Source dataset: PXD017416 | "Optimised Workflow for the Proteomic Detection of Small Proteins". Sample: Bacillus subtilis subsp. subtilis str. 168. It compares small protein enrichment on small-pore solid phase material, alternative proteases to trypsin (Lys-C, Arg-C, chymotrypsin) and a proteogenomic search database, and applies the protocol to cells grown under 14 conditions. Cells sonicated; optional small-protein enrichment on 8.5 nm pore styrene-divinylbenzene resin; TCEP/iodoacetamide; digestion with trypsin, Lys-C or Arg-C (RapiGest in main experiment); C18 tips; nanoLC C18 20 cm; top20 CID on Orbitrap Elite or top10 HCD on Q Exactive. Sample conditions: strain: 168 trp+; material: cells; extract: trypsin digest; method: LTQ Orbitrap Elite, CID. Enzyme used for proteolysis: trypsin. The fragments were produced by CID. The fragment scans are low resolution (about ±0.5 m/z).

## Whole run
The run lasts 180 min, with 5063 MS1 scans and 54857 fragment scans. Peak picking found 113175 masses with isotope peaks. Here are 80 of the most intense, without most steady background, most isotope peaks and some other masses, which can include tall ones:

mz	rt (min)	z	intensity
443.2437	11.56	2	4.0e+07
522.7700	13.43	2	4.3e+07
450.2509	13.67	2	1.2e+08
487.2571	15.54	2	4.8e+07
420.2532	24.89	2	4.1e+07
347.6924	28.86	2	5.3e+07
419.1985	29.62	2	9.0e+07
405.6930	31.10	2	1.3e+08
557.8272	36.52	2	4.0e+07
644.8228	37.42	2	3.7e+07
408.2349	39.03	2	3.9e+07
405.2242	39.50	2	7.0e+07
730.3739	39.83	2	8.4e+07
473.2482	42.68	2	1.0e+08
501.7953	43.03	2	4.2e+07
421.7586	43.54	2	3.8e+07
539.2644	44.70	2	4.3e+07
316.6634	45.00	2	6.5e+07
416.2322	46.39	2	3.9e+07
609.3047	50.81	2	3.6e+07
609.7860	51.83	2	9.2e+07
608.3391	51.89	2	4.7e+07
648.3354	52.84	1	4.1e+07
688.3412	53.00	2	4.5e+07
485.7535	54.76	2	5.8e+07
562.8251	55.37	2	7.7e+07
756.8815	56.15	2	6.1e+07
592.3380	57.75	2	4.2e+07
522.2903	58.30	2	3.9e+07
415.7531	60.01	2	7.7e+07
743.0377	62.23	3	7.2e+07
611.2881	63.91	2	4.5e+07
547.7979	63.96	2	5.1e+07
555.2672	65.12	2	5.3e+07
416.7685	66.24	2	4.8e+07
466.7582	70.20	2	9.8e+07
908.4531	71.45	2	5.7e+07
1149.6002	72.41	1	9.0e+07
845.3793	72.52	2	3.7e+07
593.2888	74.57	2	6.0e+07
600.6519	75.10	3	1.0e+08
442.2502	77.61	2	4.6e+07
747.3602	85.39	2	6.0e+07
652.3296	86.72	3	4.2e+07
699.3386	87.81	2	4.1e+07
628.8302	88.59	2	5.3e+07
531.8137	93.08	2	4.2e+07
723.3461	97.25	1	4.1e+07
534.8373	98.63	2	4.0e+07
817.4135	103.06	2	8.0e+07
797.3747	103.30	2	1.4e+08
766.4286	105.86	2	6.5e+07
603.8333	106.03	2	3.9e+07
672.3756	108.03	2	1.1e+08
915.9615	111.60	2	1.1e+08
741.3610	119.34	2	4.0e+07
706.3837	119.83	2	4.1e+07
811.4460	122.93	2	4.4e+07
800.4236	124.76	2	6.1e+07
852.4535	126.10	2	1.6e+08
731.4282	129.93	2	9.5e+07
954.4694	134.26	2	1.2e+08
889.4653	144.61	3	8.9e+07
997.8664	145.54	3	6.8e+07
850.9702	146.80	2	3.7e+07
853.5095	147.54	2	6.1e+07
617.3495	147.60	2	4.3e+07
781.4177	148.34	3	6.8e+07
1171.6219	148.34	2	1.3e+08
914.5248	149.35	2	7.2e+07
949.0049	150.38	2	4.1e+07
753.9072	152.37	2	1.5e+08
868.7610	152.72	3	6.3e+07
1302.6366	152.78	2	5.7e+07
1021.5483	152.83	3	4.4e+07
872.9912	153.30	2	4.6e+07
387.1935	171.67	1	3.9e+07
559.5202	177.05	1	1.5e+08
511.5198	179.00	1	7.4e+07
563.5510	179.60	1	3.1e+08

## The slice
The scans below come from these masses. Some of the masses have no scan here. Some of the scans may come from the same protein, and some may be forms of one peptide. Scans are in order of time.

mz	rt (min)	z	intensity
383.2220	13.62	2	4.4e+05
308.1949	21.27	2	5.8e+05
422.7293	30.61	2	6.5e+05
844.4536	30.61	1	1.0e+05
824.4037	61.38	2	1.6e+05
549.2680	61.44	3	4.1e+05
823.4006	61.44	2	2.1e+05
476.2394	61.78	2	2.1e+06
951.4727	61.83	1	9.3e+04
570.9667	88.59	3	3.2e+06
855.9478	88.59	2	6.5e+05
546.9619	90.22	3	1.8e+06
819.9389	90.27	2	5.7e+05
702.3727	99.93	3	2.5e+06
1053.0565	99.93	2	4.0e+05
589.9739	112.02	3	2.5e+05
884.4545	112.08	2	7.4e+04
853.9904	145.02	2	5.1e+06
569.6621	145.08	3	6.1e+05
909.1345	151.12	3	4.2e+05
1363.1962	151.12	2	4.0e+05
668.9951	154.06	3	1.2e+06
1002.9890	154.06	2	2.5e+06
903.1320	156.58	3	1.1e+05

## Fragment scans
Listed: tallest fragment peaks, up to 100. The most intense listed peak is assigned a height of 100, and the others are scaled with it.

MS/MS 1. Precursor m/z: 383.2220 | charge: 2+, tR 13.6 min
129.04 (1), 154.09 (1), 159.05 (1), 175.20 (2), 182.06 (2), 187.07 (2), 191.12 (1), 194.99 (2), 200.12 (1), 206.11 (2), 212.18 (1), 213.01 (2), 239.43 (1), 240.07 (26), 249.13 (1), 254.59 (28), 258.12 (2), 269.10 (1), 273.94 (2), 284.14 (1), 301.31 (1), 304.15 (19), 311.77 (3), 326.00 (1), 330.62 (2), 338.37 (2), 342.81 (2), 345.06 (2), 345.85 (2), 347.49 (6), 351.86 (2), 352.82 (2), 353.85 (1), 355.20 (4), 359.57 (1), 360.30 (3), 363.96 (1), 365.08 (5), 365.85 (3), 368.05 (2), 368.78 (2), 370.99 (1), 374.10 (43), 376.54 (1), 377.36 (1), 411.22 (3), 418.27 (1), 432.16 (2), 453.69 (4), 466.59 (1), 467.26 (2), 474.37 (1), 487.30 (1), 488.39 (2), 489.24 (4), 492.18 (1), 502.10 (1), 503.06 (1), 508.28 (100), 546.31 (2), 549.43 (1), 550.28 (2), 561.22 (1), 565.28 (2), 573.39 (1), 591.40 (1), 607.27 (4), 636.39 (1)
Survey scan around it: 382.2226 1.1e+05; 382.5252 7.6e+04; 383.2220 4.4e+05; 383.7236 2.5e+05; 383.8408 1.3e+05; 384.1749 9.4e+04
Candidates:
#1 ASVPHVR: 0.99
Source protein: Surfactin synthase subunit 3 (srfAC, Q08787)
Ions assigned:
175.20  y1
240.07  b3-H2O
254.59  y4^2
304.15  y5^2
355.20  b4
374.10  prec-H2O^2
411.22  y3
508.28  y4
607.27  y5

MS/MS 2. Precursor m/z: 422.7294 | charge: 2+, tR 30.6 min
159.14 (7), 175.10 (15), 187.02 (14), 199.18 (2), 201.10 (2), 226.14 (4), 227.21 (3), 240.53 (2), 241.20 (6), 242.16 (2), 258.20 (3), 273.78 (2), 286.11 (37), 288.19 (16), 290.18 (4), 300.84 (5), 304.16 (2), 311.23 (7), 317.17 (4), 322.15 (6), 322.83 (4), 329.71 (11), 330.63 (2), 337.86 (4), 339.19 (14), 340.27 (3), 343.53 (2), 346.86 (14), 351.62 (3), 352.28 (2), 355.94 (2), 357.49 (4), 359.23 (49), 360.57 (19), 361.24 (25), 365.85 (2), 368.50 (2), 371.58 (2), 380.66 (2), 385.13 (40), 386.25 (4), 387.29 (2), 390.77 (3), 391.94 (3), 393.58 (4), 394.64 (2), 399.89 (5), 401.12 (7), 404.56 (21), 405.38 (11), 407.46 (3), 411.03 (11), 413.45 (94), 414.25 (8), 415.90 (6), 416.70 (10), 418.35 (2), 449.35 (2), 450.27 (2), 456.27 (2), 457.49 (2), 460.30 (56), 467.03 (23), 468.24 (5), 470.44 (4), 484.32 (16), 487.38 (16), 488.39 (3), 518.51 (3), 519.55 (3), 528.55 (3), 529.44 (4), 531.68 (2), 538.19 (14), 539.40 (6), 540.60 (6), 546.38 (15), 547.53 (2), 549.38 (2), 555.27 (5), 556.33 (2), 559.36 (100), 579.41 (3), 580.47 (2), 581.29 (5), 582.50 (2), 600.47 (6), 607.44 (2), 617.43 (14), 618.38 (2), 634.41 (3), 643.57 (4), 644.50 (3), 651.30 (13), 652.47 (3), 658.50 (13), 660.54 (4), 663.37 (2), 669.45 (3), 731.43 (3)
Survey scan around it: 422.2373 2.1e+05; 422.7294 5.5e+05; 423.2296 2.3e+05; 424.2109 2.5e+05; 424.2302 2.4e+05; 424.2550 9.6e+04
Candidates:
#1 DAVVVADR: 0.99
Source protein: Surfactin synthase subunit 3 (srfAC, Q08787)
Ions assigned:
159.14  a2
175.10  y1
187.02  b2
258.20  a3
286.11  b3
290.18  y2
329.71  y6^2
361.24  y3
385.13  b4
386.25  b4 iso1
413.45  prec-H2O^2
460.30  y4
484.32  b5
555.27  b6
556.33  b6 iso1
559.36  y5
658.50  y6

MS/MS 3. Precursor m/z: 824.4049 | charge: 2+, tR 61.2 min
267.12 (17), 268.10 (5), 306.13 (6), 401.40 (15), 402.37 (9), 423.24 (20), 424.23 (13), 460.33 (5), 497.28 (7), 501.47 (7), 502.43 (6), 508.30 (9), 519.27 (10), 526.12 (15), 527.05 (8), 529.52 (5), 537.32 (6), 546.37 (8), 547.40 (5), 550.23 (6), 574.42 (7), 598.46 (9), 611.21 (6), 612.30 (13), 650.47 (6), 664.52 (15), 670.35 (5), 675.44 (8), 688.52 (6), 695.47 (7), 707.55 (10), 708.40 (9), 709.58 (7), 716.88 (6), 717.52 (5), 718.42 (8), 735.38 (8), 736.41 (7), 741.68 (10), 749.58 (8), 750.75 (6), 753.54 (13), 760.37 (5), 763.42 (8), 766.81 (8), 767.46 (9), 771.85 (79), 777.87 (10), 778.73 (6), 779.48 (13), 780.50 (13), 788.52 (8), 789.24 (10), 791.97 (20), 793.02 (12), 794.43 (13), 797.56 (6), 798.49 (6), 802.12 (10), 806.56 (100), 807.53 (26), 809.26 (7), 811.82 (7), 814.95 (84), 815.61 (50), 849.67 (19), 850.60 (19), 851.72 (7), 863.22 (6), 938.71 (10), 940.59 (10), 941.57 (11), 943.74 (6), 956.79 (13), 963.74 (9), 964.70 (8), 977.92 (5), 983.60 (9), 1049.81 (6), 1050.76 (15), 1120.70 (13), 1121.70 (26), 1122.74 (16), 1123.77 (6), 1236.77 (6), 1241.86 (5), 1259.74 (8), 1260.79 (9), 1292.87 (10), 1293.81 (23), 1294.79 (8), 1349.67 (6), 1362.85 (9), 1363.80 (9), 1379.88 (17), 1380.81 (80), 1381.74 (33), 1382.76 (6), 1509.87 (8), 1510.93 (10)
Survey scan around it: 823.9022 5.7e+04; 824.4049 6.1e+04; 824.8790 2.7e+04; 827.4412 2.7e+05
Candidates:
#1 HESGDASINAYLVNR with an M+2 precursor: 0.80
#2 HESGDASIN[Deamidated]AYLVNR with an M+1 precursor: 0.20
Deamidation and a 13C precursor both add about 1 Da.
Source protein: Surfactin synthase subunit 3 (srfAC, Q08787)
Ions assigned (first sequence):
267.12  b2
501.47  y4
508.30  b5-H2O
526.12  b5
664.52  y5
717.52  y6-H2O
718.42  y6-NH3
735.38  y6
779.48  b8-H2O
797.56  b8
849.67  y7
1049.81  y9
1120.70  y10
1292.87  y12
1362.85  y13-NH3
1363.80  y13-NH3 iso1
1379.88  y13

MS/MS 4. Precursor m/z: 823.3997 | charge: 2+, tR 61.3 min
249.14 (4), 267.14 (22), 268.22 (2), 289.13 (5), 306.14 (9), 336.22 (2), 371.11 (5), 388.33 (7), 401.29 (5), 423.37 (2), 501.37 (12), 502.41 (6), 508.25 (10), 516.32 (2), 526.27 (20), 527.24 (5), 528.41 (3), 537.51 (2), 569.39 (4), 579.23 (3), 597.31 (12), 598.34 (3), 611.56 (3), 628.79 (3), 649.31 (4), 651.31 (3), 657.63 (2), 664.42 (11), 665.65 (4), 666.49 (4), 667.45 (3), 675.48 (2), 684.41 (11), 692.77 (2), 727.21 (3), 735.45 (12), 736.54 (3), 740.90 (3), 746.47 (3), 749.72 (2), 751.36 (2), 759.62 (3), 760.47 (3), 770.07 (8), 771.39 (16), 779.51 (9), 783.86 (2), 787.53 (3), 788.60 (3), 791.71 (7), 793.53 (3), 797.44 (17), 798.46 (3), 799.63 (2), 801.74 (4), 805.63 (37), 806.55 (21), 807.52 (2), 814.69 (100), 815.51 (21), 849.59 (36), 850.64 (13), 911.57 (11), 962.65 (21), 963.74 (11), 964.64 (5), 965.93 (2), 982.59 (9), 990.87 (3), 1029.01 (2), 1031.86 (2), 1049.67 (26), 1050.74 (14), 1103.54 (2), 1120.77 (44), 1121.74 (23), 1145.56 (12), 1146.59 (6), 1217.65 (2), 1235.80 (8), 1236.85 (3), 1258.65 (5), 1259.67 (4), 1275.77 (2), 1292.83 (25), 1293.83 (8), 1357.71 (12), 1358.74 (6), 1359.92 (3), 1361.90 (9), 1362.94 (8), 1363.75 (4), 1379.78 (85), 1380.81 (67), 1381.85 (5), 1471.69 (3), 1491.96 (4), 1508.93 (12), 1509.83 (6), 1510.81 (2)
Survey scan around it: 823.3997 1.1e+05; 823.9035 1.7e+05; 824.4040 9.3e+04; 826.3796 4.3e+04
Candidates:
#1 HESGDASINAYLVNR: 0.99
Source protein: Surfactin synthase subunit 3 (srfAC, Q08787)
Ions assigned:
249.14  b2-H2O
267.14  b2
289.13  y2
336.22  b3-H2O
388.33  y3
501.37  y4
508.25  b5-H2O
526.27  b5
527.24  b5 iso1
569.39  a6
579.23  b6-H2O
597.31  b6
598.34  b6 iso1
664.42  y5
684.41  b7
735.45  y6
736.54  y6 iso1
779.51  b8-H2O
797.44  b8
798.46  b8 iso1
814.69  prec-H2O^2
849.59  y7
850.64  y7 iso1
911.57  b9
962.65  y8
963.74  y8 iso1
982.59  b10
1049.67  y9
1050.74  y9 iso1
1120.77  y10
1121.74  y10 iso1
1145.56  b11
1146.59  b11 iso1
1217.65  y11-H2O
1235.80  y11
1236.85  y11 iso1
1258.65  b12
1259.67  b12 iso1
1275.77  y12-NH3
1292.83  y12
1293.83  y12 iso1
1357.71  b13
1358.74  b13 iso1
1379.78  y13
1380.81  y13 iso1
1471.69  b14
1508.93  y14
1509.83  y14 iso1

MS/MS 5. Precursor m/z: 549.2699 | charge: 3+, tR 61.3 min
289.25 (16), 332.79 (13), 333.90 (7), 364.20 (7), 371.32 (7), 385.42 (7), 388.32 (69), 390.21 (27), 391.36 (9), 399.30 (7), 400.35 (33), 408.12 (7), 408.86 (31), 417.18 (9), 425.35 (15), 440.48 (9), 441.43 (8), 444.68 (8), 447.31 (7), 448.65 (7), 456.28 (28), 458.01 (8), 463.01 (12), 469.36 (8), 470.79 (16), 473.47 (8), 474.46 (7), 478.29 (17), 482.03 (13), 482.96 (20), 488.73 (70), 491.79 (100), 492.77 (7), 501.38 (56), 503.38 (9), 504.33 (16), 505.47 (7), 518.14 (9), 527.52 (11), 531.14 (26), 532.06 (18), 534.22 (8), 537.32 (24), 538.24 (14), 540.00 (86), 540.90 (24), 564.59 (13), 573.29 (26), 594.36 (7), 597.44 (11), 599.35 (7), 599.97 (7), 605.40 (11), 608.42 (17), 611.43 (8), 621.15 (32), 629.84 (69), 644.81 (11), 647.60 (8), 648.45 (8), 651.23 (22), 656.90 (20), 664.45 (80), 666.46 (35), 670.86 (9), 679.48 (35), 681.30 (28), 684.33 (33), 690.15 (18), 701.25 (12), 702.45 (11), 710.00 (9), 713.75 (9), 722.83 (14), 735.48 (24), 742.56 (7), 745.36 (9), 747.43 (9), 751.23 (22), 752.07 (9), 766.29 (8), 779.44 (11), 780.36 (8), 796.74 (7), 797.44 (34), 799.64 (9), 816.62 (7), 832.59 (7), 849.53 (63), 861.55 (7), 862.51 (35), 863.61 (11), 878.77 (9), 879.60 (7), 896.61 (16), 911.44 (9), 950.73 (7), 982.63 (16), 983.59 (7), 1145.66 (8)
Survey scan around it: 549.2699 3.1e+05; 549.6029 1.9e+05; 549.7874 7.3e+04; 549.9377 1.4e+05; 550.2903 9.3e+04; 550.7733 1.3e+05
The same neutral mass as scan 4, in a different charge state and at about the same time. Shared peaks include that scan's b9, b11, y2, y3, y4, y5, y6 and y7.
Candidates:
#1 HESGDASINAYLVNR: 0.99
Source protein: Surfactin synthase subunit 3 (srfAC, Q08787)
Ions assigned:
289.25  y2
332.79  y5^2
371.32  y3-NH3
388.32  y3
399.30  b8^2
425.35  y7^2
447.31  b9-H2O^2
456.28  b9^2
482.03  y8^2
482.96  b10-H2O^2
491.79  b10^2
501.38  y4
573.29  b11^2
629.84  b12^2
664.45  y5
679.48  b13^2
684.33  b7
735.48  y6
779.44  b8-H2O
797.44  b8
849.53  y7
911.44  b9
1145.66  b11

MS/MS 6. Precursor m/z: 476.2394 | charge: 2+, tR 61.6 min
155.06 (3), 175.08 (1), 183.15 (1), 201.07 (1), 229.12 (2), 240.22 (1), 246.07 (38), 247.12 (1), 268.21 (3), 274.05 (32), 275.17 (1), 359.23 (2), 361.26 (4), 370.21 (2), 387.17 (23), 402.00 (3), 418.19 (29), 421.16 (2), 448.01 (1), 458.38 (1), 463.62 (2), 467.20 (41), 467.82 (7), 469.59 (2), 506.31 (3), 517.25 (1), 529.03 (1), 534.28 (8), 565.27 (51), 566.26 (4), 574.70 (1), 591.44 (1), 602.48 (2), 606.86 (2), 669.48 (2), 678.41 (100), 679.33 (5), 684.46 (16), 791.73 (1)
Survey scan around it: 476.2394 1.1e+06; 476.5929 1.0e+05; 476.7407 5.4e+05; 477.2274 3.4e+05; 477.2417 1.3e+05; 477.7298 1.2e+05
Candidates:
#1 C[Carbamidomethyl]ILFGGER: 0.99
Source protein: Surfactin synthase subunit 3 (srfAC, Q08787)
Ions assigned:
246.07  a2
274.05  b2
361.26  y3
370.21  b3-NH3
387.17  b3
418.19  y4
467.20  prec-H2O^2
506.31  a4
534.28  b4
565.27  y5
566.26  y5 iso1
678.41  y6
679.33  y6 iso1

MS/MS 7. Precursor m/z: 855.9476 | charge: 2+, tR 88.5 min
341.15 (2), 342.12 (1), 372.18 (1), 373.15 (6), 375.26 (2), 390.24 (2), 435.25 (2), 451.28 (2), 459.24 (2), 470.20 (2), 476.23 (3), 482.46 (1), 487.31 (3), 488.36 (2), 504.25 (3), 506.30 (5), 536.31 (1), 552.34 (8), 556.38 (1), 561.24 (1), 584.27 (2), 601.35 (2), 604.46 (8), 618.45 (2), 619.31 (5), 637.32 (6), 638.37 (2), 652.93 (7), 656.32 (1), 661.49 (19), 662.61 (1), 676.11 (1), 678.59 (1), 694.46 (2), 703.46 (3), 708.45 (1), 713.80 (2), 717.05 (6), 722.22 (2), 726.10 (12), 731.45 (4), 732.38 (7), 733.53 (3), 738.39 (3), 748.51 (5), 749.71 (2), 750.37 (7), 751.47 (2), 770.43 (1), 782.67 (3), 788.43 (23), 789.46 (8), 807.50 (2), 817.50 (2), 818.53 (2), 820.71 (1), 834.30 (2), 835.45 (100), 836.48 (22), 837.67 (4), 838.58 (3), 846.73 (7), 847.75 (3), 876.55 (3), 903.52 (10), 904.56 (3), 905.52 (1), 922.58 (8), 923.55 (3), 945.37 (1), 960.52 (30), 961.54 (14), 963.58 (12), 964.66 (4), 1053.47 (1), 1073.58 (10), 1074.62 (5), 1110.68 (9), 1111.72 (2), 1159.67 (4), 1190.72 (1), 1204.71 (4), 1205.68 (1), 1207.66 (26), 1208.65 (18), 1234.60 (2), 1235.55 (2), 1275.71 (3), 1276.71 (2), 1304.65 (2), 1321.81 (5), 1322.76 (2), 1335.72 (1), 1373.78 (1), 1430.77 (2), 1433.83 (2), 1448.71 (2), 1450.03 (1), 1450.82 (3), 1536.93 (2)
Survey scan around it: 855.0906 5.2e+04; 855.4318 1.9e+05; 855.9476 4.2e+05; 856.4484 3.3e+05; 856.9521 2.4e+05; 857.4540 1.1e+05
Candidates:
#1 FIENPFKPGETLYR: 0.99
Source protein: Surfactin synthase subunit 3 (srfAC, Q08787)
Ions assigned:
373.15  b3-NH3
476.23  a4
504.25  b4
552.34  y4
584.27  b5-NH3
601.35  b5
604.46  y10^2
661.49  y11^2
726.10  y12^2
731.45  b6-NH3
738.39  y6
748.51  b6
749.71  b6 iso1
835.45  y7
836.48  y7 iso1
876.55  b7
963.58  y8
964.66  y8 iso1
1110.68  y9
1111.72  y9 iso1
1159.67  b10
1207.66  y10
1208.65  y10 iso1
1321.81  y11
1322.76  y11 iso1
1450.82  y12

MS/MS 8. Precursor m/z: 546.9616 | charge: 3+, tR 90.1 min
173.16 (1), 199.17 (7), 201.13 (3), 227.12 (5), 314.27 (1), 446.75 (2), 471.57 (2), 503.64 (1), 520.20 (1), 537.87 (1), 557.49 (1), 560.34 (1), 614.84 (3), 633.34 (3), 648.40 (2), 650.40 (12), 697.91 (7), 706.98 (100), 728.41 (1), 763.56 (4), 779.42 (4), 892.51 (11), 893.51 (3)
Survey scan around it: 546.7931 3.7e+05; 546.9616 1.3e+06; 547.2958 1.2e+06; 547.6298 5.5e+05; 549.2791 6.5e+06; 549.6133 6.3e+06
Candidates:
#1 LIIADEHTLLDTER: 0.99
Source protein: Surfactin synthase subunit 3 (srfAC, Q08787)
Ions assigned:
199.17  a2
227.12  b2
520.20  y4
614.84  y10^2
633.34  y5
650.40  y11^2
697.91  y12-H2O^2
706.98  y12^2
763.56  y13^2

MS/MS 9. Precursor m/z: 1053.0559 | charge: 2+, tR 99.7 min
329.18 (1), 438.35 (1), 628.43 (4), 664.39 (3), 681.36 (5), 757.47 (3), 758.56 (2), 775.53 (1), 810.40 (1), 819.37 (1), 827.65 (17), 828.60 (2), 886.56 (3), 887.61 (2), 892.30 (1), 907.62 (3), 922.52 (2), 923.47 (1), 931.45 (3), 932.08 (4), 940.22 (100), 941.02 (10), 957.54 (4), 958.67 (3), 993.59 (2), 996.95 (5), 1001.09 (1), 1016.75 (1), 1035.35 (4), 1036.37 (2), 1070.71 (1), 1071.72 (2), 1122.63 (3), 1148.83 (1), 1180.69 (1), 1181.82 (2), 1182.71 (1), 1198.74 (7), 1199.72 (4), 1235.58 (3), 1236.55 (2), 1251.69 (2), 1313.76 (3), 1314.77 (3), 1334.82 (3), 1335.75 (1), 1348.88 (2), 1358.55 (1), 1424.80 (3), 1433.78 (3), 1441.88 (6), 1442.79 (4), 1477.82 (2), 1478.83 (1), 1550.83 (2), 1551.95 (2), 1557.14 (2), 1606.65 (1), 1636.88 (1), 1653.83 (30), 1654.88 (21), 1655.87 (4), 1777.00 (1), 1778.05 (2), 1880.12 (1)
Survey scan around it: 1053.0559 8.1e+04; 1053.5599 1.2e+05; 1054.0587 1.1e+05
Candidates:
#1 LLPKPDQDQLAEEWIGPR: 0.99
Source protein: Surfactin synthase subunit 3 (srfAC, Q08787)
Ions assigned:
628.43  y5
664.39  b6
757.47  y6
758.56  y6 iso1
827.65  y14^2
886.56  y7
887.61  y7 iso1
907.62  b8
940.22  y16^2
957.54  y8
958.67  y8 iso1
1181.82  y10-NH3
1182.71  y10-NH3 iso1
1198.74  y10
1199.72  y10 iso1
1313.76  y11
1314.77  y11 iso1
1424.80  y12-NH3
1441.88  y12
1442.79  y12 iso1
1477.82  b13
1478.83  b13 iso1
1653.83  y14
1654.88  y14 iso1
1777.00  b15
1778.05  b15 iso1

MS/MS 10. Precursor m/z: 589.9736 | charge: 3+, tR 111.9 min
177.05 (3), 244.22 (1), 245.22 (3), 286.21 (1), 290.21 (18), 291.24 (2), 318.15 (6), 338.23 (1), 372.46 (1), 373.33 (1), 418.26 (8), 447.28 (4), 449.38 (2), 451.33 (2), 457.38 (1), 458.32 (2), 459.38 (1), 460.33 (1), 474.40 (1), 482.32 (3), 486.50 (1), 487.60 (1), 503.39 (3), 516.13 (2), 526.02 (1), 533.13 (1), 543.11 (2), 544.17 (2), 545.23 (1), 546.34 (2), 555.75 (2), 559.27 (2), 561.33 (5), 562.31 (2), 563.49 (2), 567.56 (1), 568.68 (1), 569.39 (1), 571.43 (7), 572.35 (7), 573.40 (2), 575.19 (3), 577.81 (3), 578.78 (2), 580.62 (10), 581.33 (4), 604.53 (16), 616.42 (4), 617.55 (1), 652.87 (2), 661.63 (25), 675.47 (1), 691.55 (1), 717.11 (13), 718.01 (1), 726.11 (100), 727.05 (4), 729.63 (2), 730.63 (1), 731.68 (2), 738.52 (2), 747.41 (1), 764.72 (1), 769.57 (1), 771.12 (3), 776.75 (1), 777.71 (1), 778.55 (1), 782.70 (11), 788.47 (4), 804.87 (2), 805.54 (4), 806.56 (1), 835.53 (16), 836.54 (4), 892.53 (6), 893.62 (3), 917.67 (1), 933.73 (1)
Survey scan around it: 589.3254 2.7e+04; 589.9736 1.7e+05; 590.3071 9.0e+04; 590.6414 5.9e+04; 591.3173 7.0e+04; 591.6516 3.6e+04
Against scan 7, this peptide measures about 57.02 Da heavier. The peaks in common include that scan's y6, y7, y10^2, y11^2 and y12^2. Moved by the same mass: scan 7's b4 to 561.33, b6 to 805.54.
Candidates:
#1 [Carbamidomethyl]-FIENPFKPGETLYR: 0.85
Source protein: Surfactin synthase subunit 3 (srfAC, Q08787)
Ions assigned:
290.21  a2
318.15  b2
418.26  y7^2
447.28  b3
482.32  y8^2
561.33  b4
562.31  b4 iso1
604.53  y10^2
661.63  y11^2
717.11  y12-H2O^2
726.11  y12^2
738.52  y6
782.70  y13^2
805.54  b6
806.56  b6 iso1
835.53  y7
836.54  y7 iso1

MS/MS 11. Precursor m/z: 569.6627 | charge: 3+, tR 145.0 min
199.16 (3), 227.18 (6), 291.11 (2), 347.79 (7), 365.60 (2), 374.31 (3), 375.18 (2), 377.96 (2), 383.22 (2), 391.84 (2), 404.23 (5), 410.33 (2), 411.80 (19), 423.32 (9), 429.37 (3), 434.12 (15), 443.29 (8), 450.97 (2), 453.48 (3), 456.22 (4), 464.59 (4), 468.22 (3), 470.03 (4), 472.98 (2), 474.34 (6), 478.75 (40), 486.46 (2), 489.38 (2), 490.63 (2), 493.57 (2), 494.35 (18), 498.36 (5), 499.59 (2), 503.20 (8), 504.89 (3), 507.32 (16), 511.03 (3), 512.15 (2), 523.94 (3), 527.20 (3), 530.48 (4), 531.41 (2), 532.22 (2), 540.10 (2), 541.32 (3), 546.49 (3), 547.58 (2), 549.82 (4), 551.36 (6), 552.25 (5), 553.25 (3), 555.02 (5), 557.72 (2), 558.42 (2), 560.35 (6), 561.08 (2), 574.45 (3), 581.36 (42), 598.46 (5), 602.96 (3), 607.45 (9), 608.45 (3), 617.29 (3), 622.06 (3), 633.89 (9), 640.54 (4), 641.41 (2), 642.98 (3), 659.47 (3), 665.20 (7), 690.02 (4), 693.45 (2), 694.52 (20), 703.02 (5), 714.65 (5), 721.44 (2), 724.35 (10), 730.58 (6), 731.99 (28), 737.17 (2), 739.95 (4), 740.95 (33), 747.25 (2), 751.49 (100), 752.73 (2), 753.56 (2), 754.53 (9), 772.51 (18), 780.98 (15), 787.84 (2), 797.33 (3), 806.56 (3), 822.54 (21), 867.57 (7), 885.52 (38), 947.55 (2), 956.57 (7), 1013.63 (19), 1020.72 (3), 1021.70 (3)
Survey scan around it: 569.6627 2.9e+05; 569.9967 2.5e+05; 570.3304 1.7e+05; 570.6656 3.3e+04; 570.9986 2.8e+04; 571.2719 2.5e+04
Candidates:
#1 LLFEAPTIAGISAYLK: 0.99
Source protein: Surfactin synthase subunit 3 (srfAC, Q08787)
Ions assigned:
227.18  b2
374.31  b3
411.80  y8^2
423.32  y3
478.75  b9^2
494.35  y4
503.20  b4
507.32  b10^2
574.45  b5
581.36  y5
607.45  b12^2
633.89  b13-H2O^2
694.52  y6
724.35  b14^2
731.99  y14-H2O^2
740.95  y14^2
751.49  y7
754.53  b7-H2O
772.51  b7
780.98  b15^2
822.54  y8
885.52  b8
956.57  b9
1013.63  b10

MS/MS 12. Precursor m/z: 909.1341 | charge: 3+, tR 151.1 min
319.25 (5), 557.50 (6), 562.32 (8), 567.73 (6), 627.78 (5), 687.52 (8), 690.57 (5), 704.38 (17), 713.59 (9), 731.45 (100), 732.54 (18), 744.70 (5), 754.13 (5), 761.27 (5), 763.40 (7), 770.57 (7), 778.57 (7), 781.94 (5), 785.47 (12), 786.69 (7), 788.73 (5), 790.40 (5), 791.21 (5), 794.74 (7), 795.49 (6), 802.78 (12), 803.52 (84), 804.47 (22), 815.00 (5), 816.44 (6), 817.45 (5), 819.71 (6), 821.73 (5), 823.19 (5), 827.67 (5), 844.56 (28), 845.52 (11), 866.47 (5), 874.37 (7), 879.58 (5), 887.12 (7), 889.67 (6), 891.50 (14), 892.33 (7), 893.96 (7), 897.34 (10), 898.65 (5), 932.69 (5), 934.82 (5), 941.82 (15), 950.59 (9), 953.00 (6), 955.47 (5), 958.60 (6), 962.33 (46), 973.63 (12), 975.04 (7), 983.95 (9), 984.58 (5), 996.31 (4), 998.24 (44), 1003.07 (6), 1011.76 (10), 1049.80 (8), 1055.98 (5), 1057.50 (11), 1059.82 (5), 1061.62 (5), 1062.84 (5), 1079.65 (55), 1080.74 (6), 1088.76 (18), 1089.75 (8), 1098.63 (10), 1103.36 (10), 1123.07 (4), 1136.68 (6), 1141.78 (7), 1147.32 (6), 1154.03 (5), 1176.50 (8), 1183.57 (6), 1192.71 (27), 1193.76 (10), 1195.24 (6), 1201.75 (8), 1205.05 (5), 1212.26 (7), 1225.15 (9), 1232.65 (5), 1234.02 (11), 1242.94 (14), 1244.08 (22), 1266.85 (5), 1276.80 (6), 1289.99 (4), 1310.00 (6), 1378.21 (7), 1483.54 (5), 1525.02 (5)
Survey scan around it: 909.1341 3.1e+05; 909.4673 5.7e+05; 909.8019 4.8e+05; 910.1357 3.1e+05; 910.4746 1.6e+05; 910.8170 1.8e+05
Candidates:
#1 QLPAYMVPQTFTFLDELPLTTN[Deamidated]GK: 0.40
#2 QLPAYMVPQTFTFLDEIPLTTN[Deamidated]GK: 0.40
Mass alone cannot separate the I and L versions.
Source protein: Surfactin synthase subunit 3 (srfAC, Q08787)
Ions assigned (first sequence):
319.25  y3
704.38  b6
731.45  y7
732.54  y7 iso1
785.47  b7-H2O
803.52  b7
804.47  b7 iso1
844.56  y8
845.52  y8 iso1
941.82  b16^2
962.33  y17^2
973.63  y9
998.24  b17^2
1011.76  y18^2
1088.76  y10
1089.75  y10 iso1
1103.36  b19^2
1201.75  y11
1242.94  y22^2
1276.80  b11

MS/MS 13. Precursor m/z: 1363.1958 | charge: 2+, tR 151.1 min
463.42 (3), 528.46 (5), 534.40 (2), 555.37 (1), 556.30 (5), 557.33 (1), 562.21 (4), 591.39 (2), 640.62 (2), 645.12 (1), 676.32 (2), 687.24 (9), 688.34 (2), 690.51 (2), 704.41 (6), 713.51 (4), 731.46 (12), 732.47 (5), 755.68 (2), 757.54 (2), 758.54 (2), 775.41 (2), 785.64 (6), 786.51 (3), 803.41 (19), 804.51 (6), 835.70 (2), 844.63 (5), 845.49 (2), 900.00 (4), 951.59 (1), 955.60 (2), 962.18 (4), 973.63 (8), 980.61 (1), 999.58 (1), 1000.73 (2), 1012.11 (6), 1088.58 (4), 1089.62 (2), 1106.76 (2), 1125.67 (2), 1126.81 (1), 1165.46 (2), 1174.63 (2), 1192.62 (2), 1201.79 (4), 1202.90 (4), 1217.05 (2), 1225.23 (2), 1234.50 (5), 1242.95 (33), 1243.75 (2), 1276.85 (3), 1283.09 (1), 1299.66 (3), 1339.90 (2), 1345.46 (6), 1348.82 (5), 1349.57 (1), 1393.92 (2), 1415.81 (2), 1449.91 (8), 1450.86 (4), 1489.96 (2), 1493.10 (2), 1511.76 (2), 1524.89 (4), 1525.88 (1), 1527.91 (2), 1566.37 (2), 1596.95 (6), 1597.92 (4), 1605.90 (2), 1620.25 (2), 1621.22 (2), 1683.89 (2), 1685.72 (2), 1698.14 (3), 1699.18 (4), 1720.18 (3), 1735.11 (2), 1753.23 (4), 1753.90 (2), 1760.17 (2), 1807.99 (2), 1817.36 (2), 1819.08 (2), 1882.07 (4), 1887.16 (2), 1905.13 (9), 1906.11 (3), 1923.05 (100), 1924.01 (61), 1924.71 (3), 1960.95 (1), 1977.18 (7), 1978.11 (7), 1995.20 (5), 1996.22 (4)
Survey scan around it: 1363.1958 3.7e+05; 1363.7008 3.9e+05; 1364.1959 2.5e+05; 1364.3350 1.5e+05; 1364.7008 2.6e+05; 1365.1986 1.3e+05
Candidates:
#1 QLPAYMVPQTFTFLDELPLTTN[Deamidated]GK: 0.45
#2 QLPAYMVPQTFTFLDEIPLTTN[Deamidated]GK: 0.45
Mass alone cannot separate the I and L versions.
Source protein: Surfactin synthase subunit 3 (srfAC, Q08787)
Ions assigned (first sequence):
556.30  b5-NH3
557.33  b5-NH3 iso1
687.24  b6-NH3
688.34  b6-NH3 iso1
704.41  b6
713.51  y7-H2O
731.46  y7
732.47  y7 iso1
785.64  b7-H2O
803.41  b7
804.51  b7 iso1
844.63  y8
845.49  y8 iso1
962.18  y17^2
973.63  y9
1088.58  y10
1089.62  y10 iso1
1201.79  y11
1202.90  y11 iso1
1242.95  y22^2
1276.85  b11
1348.82  y12
1449.91  y13
1450.86  y13 iso1
1524.89  b13
1525.88  b13 iso1
1596.95  y14
1597.92  y14 iso1
1735.11  b15-H2O
1807.99  y16-H2O
1882.07  b16
1905.13  y17-H2O
1923.05  y17
1924.01  y17 iso1
1977.18  b17-H2O
1995.20  b17
1996.22  b17 iso1

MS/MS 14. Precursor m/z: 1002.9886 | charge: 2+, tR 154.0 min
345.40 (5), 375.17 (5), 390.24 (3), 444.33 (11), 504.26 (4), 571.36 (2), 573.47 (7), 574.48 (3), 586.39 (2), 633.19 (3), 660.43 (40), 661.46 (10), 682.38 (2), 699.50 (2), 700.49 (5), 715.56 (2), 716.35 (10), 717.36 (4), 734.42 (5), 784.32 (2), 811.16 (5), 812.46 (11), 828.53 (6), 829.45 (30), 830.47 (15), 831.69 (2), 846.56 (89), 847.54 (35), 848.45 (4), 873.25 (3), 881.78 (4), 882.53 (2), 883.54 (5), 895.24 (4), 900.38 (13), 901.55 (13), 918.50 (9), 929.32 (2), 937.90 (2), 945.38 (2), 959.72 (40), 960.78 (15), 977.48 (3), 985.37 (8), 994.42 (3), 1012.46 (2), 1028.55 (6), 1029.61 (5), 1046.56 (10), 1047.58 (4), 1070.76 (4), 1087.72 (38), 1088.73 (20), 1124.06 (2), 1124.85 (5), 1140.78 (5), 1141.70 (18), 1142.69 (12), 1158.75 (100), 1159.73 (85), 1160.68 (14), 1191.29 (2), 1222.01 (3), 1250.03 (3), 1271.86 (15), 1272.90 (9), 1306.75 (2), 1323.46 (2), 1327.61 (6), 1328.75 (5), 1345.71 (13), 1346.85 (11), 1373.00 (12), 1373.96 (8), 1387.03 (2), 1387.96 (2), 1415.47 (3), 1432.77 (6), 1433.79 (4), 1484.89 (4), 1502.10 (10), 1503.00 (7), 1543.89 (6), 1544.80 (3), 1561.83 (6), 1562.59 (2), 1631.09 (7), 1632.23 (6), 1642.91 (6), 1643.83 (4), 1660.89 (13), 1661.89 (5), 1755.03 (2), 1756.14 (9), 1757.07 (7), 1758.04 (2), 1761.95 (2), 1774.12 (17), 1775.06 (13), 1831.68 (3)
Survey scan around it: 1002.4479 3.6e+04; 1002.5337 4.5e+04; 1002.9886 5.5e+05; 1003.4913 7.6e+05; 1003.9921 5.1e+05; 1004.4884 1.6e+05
Candidates:
#1 NEMEETIAQIWSEVLGR: 0.99
Source protein: Surfactin synthase subunit 3 (srfAC, Q08787)
Ions assigned:
345.40  y3
375.17  b3
444.33  y4
504.26  b4
573.47  y5
574.48  y5 iso1
633.19  b5
660.43  y6
661.46  y6 iso1
716.35  b6-H2O
734.42  b6
828.53  y7-H2O
829.45  b7-H2O or y7-NH3
846.56  y7
881.78  y15^2
900.38  b8-H2O
901.55  b8-NH3
918.50  b8
959.72  y8
960.78  y8 iso1
1028.55  b9-H2O
1046.56  b9
1047.58  b9 iso1
1070.76  y9-NH3
1087.72  y9
1088.73  y9 iso1
1140.78  y10-H2O
1141.70  b10-H2O or y10-NH3
1158.75  y10
1271.86  y11
1272.90  y11 iso1
1327.61  b11-H2O
1345.71  b11
1346.85  b11 iso1
1373.00  y12
1373.96  y12 iso1
1432.77  b12
1433.79  b12 iso1
1484.89  y13-NH3
1502.10  y13
1503.00  y13 iso1
1543.89  b13-H2O
1561.83  b13
1631.09  y14
1632.23  y14 iso1
1642.91  b14-H2O
1660.89  b14
1661.89  b14 iso1
1756.14  b15-H2O
1761.95  y15
1774.12  b15
1775.06  b15 iso1

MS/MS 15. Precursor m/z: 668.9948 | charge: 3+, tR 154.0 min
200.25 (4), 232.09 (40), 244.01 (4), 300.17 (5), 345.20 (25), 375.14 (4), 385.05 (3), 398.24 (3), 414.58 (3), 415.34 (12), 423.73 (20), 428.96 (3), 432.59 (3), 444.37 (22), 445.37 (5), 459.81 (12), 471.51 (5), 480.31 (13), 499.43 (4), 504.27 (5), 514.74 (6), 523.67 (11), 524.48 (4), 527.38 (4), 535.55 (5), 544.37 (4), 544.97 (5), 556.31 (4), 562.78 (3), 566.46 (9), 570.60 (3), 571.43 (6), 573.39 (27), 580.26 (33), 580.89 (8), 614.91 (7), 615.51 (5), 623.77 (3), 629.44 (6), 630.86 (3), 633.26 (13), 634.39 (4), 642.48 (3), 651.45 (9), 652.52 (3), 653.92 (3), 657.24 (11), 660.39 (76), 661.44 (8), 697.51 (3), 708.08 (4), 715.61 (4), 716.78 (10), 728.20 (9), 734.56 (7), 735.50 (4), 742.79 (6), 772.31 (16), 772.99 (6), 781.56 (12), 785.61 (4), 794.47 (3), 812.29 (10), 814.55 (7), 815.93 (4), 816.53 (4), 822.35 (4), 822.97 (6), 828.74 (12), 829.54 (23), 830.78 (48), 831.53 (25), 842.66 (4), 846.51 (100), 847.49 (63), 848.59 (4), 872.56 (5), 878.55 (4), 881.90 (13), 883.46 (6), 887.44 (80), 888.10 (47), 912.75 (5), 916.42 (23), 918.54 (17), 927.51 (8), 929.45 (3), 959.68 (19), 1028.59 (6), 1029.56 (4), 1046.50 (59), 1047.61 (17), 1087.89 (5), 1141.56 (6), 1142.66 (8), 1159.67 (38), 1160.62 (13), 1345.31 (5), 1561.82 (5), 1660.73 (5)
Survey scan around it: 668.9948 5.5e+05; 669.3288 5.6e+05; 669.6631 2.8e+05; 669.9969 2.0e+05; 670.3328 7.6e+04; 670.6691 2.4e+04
Same neutral mass as scan 14, in a different charge state and at about the same time. The peaks in common include scan 14's b14, y3, y4, y5, y6, y7, y8 and y15^2.
Candidates:
#1 NEMEETIAQIWSEVLGR: 0.99
Source protein: Surfactin synthase subunit 3 (srfAC, Q08787)
Ions assigned:
232.09  y2
244.01  b2
345.20  y3
375.14  b3
423.73  y7^2
444.37  y4
445.37  y4 iso1
459.81  b8^2
480.31  y8^2
504.27  b4
523.67  b9^2
544.37  y9^2
573.39  y5
580.26  b10^2 or y10^2
633.26  b5
634.39  b5 iso1
642.48  y6-H2O
660.39  y6
661.44  y6 iso1
716.78  b12^2
772.31  b13-H2O^2
781.56  b13^2
815.93  y14^2
829.54  y7-NH3 or b7-H2O
830.78  b14^2
846.51  y7
881.90  y15^2
887.44  b15^2
916.42  b16^2
918.54  b8
959.68  y8
1046.50  b9
1047.61  b9 iso1
1159.67  b10
1160.62  b10 iso1
1561.82  b13
1660.73  b14

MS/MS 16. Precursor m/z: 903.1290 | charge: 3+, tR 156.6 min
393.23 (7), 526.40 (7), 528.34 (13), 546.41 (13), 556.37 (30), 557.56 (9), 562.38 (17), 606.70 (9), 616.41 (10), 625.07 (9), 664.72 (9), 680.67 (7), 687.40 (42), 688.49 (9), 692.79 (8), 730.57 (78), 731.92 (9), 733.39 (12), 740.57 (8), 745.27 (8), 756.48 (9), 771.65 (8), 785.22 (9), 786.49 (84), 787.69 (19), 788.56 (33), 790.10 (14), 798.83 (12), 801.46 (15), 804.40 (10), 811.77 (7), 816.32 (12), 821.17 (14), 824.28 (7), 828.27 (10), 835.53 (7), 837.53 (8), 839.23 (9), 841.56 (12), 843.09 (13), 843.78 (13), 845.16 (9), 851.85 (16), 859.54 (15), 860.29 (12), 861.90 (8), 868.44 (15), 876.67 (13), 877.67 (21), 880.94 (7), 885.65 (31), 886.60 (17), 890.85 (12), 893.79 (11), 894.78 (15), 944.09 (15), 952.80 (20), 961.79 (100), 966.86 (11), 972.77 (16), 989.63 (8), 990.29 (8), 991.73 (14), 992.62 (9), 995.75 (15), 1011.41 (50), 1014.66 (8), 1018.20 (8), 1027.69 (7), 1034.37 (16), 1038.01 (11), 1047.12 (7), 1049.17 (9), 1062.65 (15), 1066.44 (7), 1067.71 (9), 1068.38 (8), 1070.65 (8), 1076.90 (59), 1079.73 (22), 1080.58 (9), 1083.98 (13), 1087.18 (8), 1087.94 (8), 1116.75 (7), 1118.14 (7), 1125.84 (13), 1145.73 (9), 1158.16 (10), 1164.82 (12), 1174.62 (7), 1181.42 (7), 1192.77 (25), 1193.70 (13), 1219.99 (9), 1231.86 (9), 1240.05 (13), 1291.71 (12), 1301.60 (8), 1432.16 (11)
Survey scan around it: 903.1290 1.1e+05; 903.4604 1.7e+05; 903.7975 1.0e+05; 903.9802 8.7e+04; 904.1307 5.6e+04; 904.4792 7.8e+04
Candidates:
#1 [Gln->pyro-Glu]-QLPAYMVPQTFTFLDELPLTTNGK: 0.45
#2 [Gln->pyro-Glu]-QLPAYMVPQTFTFLDEIPLTTNGK: 0.45
Mass alone cannot separate the I and L versions.
Source protein: Surfactin synthase subunit 3 (srfAC, Q08787)
Ions assigned (first sequence):
393.23  b4
528.34  a5
556.37  b5
557.56  b5 iso1
616.41  y6-NH3
687.40  b6
688.49  b6 iso1
730.57  y7
786.49  b7
798.83  y14^2
859.54  b15-H2O^2
868.44  b15^2
961.79  y17^2
972.77  y9
989.63  b17^2
1011.41  y18^2
1038.01  b18^2
1070.65  y10-NH3
1076.90  y19^2
1158.16  y20^2

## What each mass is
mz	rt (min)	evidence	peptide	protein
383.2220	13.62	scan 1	ASVPHVR	srfAC
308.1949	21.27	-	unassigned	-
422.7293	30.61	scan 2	DAVVVADR	srfAC
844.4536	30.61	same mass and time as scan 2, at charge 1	DAVVVADR	srfAC
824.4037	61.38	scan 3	HESGDASINAYLVNR with an M+2 precursor (uncertain)	srfAC
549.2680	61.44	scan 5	HESGDASINAYLVNR	srfAC
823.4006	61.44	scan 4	HESGDASINAYLVNR	srfAC
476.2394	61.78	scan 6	C[Carbamidomethyl]ILFGGER	srfAC
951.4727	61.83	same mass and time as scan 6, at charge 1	C[Carbamidomethyl]ILFGGER	srfAC
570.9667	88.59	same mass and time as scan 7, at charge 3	FIENPFKPGETLYR	srfAC
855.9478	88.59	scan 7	FIENPFKPGETLYR	srfAC
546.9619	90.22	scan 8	LIIADEHTLLDTER	srfAC
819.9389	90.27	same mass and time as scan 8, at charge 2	LIIADEHTLLDTER	srfAC
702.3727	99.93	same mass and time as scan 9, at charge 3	LLPKPDQDQLAEEWIGPR	srfAC
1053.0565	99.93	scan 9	LLPKPDQDQLAEEWIGPR	srfAC
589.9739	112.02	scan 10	[Carbamidomethyl]-FIENPFKPGETLYR	srfAC
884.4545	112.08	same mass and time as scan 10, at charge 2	[Carbamidomethyl]-FIENPFKPGETLYR	srfAC
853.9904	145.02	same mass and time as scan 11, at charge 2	LLFEAPTIAGISAYLK	srfAC
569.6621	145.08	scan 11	LLFEAPTIAGISAYLK	srfAC
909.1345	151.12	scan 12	QLPAYMVPQTFTFLDELPLTTN[Deamidated]GK (I or L uncertain)	srfAC
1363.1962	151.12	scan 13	QLPAYMVPQTFTFLDELPLTTN[Deamidated]GK (I or L uncertain)	srfAC
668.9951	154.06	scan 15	NEMEETIAQIWSEVLGR	srfAC
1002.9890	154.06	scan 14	NEMEETIAQIWSEVLGR	srfAC
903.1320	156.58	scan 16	[Gln->pyro-Glu]-QLPAYMVPQTFTFLDELPLTTNGK (I or L uncertain)	srfAC

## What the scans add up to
- Scans 1, 2, 3, 4, 5, 6, 7, 8, 9, 10, 11, 12, 13, 14, 15 and 16: 10 peptides of Surfactin synthase subunit 3 (srfAC, Q08787). These scans cover residues 675-688, 724-738, 828-841, 888-910, 925-948, 953-987 and 1025-1040 of its 1275 residues.